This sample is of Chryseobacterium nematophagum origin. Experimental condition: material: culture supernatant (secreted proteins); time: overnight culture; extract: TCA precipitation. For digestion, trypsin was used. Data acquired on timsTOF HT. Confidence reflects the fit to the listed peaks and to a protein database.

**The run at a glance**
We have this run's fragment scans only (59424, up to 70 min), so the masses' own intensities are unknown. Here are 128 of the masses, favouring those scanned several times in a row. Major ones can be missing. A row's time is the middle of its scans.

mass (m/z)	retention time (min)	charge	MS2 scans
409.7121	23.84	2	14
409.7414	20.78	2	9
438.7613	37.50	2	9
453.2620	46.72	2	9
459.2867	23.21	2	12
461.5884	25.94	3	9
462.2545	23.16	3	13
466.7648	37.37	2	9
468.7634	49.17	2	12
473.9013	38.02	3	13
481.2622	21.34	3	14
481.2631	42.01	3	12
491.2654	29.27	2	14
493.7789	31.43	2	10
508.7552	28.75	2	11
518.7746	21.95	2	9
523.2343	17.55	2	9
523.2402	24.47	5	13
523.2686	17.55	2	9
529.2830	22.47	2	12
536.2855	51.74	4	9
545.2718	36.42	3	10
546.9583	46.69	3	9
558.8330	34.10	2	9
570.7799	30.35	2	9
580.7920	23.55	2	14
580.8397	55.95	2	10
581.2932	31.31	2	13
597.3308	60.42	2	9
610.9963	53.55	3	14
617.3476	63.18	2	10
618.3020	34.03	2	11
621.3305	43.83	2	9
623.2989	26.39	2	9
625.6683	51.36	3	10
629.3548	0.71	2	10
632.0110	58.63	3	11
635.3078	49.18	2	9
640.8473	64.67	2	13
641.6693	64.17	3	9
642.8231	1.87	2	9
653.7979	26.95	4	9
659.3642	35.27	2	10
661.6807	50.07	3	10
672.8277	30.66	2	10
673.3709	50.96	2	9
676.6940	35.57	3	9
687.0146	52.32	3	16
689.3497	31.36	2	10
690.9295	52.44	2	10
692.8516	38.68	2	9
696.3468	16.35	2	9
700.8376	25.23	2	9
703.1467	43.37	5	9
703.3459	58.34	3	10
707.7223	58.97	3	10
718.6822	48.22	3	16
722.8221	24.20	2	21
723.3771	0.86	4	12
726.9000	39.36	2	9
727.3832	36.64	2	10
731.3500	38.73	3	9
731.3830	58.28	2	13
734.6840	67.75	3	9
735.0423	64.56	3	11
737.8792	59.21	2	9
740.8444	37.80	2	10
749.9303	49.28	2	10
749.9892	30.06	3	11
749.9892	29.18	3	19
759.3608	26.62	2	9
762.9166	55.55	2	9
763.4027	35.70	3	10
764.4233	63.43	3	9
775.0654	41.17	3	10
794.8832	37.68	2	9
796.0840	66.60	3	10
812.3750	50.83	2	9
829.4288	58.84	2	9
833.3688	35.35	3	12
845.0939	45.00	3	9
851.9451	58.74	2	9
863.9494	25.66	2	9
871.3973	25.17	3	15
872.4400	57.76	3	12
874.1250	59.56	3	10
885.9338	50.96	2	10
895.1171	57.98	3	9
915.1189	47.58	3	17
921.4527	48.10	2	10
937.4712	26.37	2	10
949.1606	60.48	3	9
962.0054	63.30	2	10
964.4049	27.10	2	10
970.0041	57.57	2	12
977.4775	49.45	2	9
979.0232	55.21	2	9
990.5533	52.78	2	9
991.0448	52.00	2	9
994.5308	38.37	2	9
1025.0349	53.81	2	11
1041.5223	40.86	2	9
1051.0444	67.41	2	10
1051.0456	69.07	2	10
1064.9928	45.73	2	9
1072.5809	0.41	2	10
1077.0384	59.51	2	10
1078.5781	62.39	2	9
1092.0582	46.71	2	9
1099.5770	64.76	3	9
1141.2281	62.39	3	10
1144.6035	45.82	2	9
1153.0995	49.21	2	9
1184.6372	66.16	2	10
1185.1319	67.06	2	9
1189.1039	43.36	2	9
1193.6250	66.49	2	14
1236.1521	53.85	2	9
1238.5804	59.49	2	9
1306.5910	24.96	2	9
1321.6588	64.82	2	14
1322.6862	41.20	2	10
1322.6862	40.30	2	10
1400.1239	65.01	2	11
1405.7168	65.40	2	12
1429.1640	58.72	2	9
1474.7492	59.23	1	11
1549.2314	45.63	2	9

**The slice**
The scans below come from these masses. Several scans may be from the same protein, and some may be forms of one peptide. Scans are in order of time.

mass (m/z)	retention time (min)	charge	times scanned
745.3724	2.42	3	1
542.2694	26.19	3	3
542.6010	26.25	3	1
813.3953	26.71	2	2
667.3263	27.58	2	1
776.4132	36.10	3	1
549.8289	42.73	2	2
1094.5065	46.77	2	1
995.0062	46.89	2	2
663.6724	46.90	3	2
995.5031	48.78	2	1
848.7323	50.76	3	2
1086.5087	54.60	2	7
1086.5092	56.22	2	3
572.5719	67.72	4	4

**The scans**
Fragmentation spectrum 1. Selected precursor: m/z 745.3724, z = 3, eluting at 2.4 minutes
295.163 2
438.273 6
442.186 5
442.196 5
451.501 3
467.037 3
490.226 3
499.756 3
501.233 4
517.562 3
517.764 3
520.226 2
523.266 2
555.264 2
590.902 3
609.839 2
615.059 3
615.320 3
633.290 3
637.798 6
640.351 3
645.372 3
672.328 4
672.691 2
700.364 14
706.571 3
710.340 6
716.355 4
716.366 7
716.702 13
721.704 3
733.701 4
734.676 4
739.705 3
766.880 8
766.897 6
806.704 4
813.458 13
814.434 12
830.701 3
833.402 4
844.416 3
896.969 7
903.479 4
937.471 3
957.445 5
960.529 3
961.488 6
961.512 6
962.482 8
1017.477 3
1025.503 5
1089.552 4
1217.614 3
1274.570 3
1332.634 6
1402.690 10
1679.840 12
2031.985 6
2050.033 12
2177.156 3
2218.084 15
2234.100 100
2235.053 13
Peak annotations:
y3	438.273
b4	442.196
y5	700.364
y11^2	710.340
y17^3	716.355
precursor-17^3	739.705
y12^2	766.880
y6	813.458
y14^2	896.969
y7	960.529
y15^2	961.488
b9	1017.477
y16^2	1025.503
y8	1089.552
y9	1217.614
b11	1274.570
y10	1332.634
y13	1679.840
y16-18	2031.985
y16	2050.033
precursor	2234.100
Ranking:
1) SPQELFISDQEFLFDYKK | very strong, 99%

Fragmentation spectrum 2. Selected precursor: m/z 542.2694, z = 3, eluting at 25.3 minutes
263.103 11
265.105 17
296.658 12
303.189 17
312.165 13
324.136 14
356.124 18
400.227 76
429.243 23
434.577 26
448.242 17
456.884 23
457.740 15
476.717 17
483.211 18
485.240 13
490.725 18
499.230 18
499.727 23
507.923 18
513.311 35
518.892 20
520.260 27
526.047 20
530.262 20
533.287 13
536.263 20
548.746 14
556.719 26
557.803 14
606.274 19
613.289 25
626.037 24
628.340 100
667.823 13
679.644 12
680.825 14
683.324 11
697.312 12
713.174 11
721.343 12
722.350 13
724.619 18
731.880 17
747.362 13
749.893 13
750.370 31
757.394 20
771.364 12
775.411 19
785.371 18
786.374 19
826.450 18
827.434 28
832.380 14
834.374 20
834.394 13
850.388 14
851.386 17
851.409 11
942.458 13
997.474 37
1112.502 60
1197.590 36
Peak annotations:
b5^2	296.658
y3	400.227
int. KKGD	429.243
b8-17^2	490.725
b8^2	499.230
b8^2 isotope	499.727
y4	513.311
precursor-18^3	536.263
b10^2	613.289
y5	628.340
b6	721.343
y6-18	757.394
y6	775.411
b7-18	832.380
b7	850.388
b8	997.474
b9	1112.502
Ranking:
1) YKKGDEEFDLPQR | very strong, 99%

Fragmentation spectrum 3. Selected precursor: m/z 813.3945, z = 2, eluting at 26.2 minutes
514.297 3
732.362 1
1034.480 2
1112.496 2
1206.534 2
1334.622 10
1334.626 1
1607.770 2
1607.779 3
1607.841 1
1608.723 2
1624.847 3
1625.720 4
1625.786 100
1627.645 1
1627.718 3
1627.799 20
Peak annotations:
y4	514.297
y8	1034.480
b9	1112.496
y10	1206.534
y11	1334.622
precursor	1625.786
Ranking:
1) YKKGDEEFDLPQ(deam)R | strong, 85%

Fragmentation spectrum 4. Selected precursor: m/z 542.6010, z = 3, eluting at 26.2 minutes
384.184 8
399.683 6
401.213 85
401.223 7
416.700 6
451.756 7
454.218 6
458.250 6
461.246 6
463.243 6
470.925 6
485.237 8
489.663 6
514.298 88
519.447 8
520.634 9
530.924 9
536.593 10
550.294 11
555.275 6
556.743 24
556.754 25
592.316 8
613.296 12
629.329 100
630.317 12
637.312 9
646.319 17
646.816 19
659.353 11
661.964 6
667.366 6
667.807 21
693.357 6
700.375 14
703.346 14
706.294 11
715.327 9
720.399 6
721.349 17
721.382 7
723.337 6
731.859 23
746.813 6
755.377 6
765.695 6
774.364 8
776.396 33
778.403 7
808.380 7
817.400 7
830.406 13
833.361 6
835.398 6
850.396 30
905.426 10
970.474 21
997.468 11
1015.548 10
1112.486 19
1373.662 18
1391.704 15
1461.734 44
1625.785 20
Against scan 2, the neutral mass is about 0.99 Da heavier. Recurring here: that scan's b6, b7, b8, b9 and b10^2. Shifted by that mass: scan 2's y3 to 401.213, y4 to 514.298, y5 to 629.329, y6 to 776.396.
Peak annotations:
y3-17	384.184
y3	401.213
b7-18^2	416.700
y4	514.298
precursor-18^3	536.593
b9^2	556.743
b5	592.316
b10^2	613.296
y5	629.329
y11^2	667.807
a6	693.357
b6-18	703.346
b6	721.349
y12-17^2	723.337
y12^2	731.859
y6	776.396
b7-17	833.361
b7	850.396
y7	905.426
b8	997.468
b9	1112.486
precursor	1625.785
Ranking:
1) YKKGDEEFDLPQ(deam)R | strong, 95%

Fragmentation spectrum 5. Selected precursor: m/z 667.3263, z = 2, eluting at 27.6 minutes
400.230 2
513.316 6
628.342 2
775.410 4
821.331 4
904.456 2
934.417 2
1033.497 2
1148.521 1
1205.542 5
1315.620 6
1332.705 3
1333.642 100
Against scan 2, this peptide measures about 291.15 Da lighter. The peaks in common include that scan's y3, y4, y5 and y6.
Peak annotations:
y3	400.230
y4	513.316
y5	628.342
y6	775.410
b7	821.331
y7	904.456
b8	934.417
y8	1033.497
y9	1148.521
y10	1205.542
precursor	1333.642
Ranking:
1) KGDEEFDLPQR | very strong, 99%

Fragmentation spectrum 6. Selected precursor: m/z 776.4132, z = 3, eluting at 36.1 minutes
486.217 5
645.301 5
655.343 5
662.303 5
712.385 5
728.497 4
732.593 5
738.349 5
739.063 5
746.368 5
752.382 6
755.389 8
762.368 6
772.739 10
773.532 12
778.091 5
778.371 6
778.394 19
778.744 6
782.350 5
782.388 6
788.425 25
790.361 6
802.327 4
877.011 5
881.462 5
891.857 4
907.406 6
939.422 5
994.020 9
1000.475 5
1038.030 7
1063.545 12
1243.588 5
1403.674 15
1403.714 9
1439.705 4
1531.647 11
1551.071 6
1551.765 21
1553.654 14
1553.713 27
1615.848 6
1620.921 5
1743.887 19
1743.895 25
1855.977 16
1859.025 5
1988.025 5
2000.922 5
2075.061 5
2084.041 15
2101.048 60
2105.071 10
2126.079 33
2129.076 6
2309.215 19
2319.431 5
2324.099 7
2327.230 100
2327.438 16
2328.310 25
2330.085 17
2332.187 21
Peak annotations:
b6	712.385
y7	788.425
y12	1403.674
y14	1615.848
y15	1743.895
y18	2101.048
precursor	2327.230
Ranking:
1) LIDELQLVRDENTPADTKTR | strong, 90%

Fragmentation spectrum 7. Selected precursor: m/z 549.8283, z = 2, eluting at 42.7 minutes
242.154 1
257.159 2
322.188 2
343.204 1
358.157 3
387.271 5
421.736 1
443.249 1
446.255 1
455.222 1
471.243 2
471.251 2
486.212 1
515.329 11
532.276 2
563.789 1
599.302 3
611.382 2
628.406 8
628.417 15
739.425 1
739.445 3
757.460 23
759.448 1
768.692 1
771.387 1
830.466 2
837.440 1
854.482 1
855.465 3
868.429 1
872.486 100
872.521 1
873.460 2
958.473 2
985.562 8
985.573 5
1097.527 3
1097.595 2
Relative to scan 6, the neutral mass is about 1228.58 Da lighter. Moved by the same mass: that scan's y14 to 387.271 (y3 here), y15 to 515.329 (y4 here), y18 to 872.486 (y7 here).
Peak annotations:
y2-17	257.159
y3	387.271
a4	443.249
b4	471.243
y4	515.329
y5-17	611.382
y5	628.417
y6-18	739.445
y6	757.460
y7-18	854.482
y7-17	855.465
y7	872.486
y8	985.573
Ranking:
1) LIDELQLVR | very strong, 99%

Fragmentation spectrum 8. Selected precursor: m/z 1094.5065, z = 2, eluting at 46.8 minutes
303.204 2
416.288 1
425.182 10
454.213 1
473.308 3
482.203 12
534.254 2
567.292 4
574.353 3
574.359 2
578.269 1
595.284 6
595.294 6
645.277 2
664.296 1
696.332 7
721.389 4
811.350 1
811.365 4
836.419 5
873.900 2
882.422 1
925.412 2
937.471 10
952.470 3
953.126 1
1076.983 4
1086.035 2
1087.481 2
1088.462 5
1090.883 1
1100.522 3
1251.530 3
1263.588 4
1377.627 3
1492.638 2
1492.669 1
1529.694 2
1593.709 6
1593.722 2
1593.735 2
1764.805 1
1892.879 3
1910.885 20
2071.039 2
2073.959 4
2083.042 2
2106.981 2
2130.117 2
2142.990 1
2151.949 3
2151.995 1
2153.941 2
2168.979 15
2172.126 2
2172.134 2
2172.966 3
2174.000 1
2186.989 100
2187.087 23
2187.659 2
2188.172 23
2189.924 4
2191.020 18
Peak annotations:
y3	303.204
y4	416.288
b3	425.182
y5	473.308
b4	482.203
a5	567.292
y6	574.353
b5-17	578.269
b5	595.284
b6	696.332
y7	721.389
b7	811.365
y8	836.419
y16-17^2	873.900
y16^2	882.422
b8	925.412
y9	937.471
b9	1088.462
y10	1100.522
b10	1251.530
y11	1263.588
y12	1377.627
y13	1492.669
y14	1593.709
y17-18	1892.879
y17	1910.885
y18	2073.959
Ranking:
1) NYFGITDNYYTDM(ox)TGLVGK | very strong, 99%

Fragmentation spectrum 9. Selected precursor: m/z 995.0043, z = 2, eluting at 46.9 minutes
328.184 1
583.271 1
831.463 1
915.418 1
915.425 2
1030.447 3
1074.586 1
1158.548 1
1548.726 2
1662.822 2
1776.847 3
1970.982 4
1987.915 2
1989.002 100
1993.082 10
Peak annotations:
b3	328.184
y5	583.271
b7	831.463
y8	915.418
y9	1030.447
b9	1074.586
y10	1158.548
y13	1548.726
y15	1776.847
precursor	1989.002
Ranking:
1) VIDLYNLKDFGQYADSK | strong, 90%

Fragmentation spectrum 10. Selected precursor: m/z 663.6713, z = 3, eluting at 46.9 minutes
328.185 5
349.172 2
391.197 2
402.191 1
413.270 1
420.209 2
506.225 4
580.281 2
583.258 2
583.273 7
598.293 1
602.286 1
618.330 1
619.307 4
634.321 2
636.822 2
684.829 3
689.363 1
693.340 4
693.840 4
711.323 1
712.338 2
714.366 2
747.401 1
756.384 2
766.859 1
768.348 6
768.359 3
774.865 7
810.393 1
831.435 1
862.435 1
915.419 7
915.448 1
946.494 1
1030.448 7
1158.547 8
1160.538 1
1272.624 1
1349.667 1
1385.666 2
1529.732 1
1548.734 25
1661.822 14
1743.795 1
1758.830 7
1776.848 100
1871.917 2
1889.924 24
The same neutral mass as scan 9, in a different charge state and at about the same time. Recurring here: that scan's b3, y5, y8, y9, y10, y13 and y15.
Peak annotations:
b3	328.185
y3	349.172
int. LYN	391.197
y4	420.209
int. DLYN	506.225
y5	583.273
y12-17^2	684.829
y12^2	693.340
y12^2 isotope	693.840
y6	711.323
y7	768.348
y13^2	774.865
y8	915.419
y9	1030.448
y10	1158.547
y12	1385.666
y13	1548.734
y14	1661.822
y15-18	1758.830
y15	1776.848
y16-18	1871.917
y16	1889.924
Ranking:
1) VIDLYNLKDFGQYADSK | very strong, 99%

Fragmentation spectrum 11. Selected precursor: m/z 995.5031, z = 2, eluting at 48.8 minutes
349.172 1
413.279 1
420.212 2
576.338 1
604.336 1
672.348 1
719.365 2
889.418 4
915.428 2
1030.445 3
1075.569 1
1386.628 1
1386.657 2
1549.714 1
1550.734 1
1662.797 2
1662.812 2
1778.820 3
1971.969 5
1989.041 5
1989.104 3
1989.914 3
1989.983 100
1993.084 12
Compared with scan 9, the neutral mass is about 1.00 Da heavier. The peaks in common include scan 9's y8 and y9. Shifted by that mass: that scan's b9 to 1075.569, y13 to 1549.714.
Peak annotations:
y3	349.172
y4	420.212
a5	576.338
b5	604.336
b6	719.365
y15^2	889.418
y8	915.428
y9	1030.445
b9	1075.569
y12	1386.657
y13	1549.714
y14	1662.797
precursor	1989.983
Ranking:
1) VIDLYN(deam)LKDFGQYADSK | strong, 90%

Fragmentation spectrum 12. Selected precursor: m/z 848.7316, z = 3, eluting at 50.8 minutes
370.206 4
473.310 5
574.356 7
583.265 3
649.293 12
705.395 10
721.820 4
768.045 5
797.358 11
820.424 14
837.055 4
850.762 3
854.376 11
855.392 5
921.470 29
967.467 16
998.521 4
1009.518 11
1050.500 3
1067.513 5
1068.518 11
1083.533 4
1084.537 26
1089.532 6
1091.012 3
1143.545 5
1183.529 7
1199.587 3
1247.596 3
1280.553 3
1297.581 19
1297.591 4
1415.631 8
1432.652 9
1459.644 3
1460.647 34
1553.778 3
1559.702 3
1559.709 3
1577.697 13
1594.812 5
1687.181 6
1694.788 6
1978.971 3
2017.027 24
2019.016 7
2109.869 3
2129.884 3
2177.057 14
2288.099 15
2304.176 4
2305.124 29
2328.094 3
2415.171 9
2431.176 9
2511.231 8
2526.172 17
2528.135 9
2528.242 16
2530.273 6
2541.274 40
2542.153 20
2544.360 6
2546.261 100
Peak annotations:
y5	473.310
y6	574.356
b10-18^2	583.265
b11^2	649.293
y7	705.395
b12-18^2	721.820
b6	797.358
y8	820.424
b7	854.376
y9	921.470
b8	967.467
b9-18	1050.500
y10-17	1067.513
b9	1068.518
y10	1084.537
b10	1183.529
y11	1247.596
b11-17	1280.553
b11	1297.581
a12	1432.652
y13-17	1459.644
b12	1460.647
y14-18	1559.702
y14	1577.697
y20	2328.094
Ranking:
1) TDRNYFGITDNYYTDMTGLVGK | very strong, 99%

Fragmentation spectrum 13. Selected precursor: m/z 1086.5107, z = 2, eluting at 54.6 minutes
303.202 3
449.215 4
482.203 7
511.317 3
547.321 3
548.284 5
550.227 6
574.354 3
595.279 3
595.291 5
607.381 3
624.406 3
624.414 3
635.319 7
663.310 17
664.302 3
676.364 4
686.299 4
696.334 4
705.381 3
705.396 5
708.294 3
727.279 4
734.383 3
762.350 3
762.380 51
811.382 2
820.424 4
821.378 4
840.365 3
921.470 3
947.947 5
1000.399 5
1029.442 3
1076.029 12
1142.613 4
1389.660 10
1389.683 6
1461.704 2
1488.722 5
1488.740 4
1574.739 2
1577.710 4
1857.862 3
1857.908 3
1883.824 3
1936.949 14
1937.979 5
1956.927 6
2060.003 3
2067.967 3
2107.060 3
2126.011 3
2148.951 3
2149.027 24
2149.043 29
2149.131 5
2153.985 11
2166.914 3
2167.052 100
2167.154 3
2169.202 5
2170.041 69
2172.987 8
Relative to scan 8, the neutral mass is about 15.99 Da lighter. The peaks in common include that scan's b4, b5, b6, y3 and y6. Shifted by that mass: that scan's y7 to 705.396, y8 to 820.424, y9 to 921.470, y14 to 1577.710.
Peak annotations:
y3	303.202
b4	482.203
y6	574.354
b5	595.291
b6	696.334
y7	705.396
y8	820.424
y9	921.470
y17^2	947.947
y14	1577.710
Ranking:
1) NYFGITDNYYTDMTGLVGK | strong, 90%

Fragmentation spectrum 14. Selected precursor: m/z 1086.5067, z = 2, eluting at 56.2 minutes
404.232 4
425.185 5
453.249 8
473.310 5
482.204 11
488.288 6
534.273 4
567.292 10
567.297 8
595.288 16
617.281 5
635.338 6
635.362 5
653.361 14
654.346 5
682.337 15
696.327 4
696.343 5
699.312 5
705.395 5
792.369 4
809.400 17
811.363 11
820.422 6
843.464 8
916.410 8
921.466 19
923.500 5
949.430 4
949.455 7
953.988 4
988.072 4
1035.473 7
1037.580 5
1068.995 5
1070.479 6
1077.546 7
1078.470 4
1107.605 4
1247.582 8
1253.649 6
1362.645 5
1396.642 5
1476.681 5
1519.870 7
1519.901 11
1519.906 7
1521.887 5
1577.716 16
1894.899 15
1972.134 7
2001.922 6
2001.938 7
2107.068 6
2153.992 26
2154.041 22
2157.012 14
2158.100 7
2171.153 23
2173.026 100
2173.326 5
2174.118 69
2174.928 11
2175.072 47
Same precursor as scan 13, but 2 min later. Recurring here: scan 13's b4, b5, b6, y7, y8, y9 and y14.
Peak annotations:
b3	425.185
y5	473.310
b4	482.204
a5	567.292
b5	595.288
b6	696.343
y7	705.395
b7	811.363
y8	820.422
y9	921.466
b9-18	1070.479
y11	1247.582
y13	1476.681
y14	1577.716
y17	1894.899
Ranking:
1) NYFGITDNYYTDMTGLVGK | very strong, 99%

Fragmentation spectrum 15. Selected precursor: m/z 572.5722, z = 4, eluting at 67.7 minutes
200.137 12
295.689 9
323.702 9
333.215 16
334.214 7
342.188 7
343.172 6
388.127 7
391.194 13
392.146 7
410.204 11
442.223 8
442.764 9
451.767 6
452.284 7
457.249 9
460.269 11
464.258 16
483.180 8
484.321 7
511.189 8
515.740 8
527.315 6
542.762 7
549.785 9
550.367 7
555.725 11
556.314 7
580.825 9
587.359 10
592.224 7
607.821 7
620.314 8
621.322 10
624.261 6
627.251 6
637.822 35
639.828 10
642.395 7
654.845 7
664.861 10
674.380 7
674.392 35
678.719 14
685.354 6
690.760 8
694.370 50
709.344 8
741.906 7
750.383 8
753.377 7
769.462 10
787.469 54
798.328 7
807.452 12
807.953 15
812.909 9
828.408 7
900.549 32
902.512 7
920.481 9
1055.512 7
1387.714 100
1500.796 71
Peak annotations:
y3	333.215
b3	391.194
b10-17^2	556.314
y11^2	637.822
b6	674.392
b12-17^2	685.354
y12^2	694.370
y13-18^2	741.906
b7-18	769.462
b7	787.469
y14^2	807.452
y14^2 isotope	807.953
b8	900.549
y12	1387.714
y13	1500.796
Ranking:
1) FKDLGLLIIDEEHKFGVSVK | strong, 90%

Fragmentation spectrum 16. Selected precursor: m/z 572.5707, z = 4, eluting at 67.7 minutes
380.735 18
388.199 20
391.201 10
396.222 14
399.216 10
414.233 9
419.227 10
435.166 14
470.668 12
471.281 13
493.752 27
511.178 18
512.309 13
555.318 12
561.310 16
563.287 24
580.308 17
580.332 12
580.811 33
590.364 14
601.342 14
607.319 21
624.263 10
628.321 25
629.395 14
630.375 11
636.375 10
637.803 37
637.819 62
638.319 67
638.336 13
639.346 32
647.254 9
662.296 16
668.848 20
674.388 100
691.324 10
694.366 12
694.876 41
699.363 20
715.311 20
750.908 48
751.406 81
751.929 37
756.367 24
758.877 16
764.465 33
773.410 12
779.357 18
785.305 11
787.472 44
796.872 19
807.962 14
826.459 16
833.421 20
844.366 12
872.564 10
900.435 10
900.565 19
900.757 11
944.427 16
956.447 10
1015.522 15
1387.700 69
Same precursor as scan 15 and at about the same time. Shared peaks include that scan's b3, b6, b7, b8, y11^2, y12 and y12^2.
Peak annotations:
b3	391.201
int. KDLG	414.233
int. DEEH	511.178
b5	561.310
y10^2	580.308
y6	636.375
y11^2	637.819
y11^2 isotope	638.319
b6	674.388
y12^2	694.366
y13^2	750.908
y13^2 isotope	751.406
y7	764.465
b7	787.472
b14^2	826.459
a8	872.564
b8	900.565
y12	1387.700
Ranking:
1) FKDLGLLIIDEEHKFGVSVK | strong, 90%

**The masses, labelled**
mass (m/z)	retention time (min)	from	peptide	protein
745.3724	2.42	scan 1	SPQELFISDQEFLFDYKK	mfd
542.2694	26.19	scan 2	YKKGDEEFDLPQR	Dipeptidyl-peptidase (A0A3M7LFP6)
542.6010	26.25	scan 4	YKKGDEEFDLPQ(deam)R	Dipeptidyl-peptidase (A0A3M7LFP6)
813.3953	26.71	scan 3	YKKGDEEFDLPQ(deam)R	Dipeptidyl-peptidase (A0A3M7LFP6)
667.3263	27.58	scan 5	KGDEEFDLPQR	Dipeptidyl-peptidase (A0A3M7LFP6)
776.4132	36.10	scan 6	LIDELQLVRDENTPADTKTR	Dipeptidyl-peptidase (A0A3M7LFP6)
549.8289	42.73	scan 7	LIDELQLVR	Dipeptidyl-peptidase (A0A3M7LFP6)
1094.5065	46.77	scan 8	NYFGITDNYYTDM(ox)TGLVGK	Dipeptidyl-peptidase (A0A3M7LFP6)
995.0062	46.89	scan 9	VIDLYNLKDFGQYADSK	Dipeptidyl-peptidase (A0A3M7LFP6)
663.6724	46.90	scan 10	VIDLYNLKDFGQYADSK	Dipeptidyl-peptidase (A0A3M7LFP6)
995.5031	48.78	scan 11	VIDLYN(deam)LKDFGQYADSK	Dipeptidyl-peptidase (A0A3M7LFP6)
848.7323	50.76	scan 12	TDRNYFGITDNYYTDMTGLVGK	Dipeptidyl-peptidase (A0A3M7LFP6)
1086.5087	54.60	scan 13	NYFGITDNYYTDMTGLVGK	Dipeptidyl-peptidase (A0A3M7LFP6)
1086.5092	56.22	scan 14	NYFGITDNYYTDMTGLVGK	Dipeptidyl-peptidase (A0A3M7LFP6)
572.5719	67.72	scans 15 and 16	FKDLGLLIIDEEHKFGVSVK	mfd

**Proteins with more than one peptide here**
- Scans 1, 15 and 16: 2 peptides of Transcription-repair-coupling factor (mfd, A0A3M7TBN1). These scans cover residues 288-305 and 678-697 of its 1123 residues.
- Scans 2, 3, 4, 5, 6, 7, 8, 9, 10, 11, 12, 13 and 14: 7 peptides of Dipeptidyl-peptidase (D1632_02590, A0A3M7LFP6). These scans cover residues 573-624 and 699-718 of its 733 residues.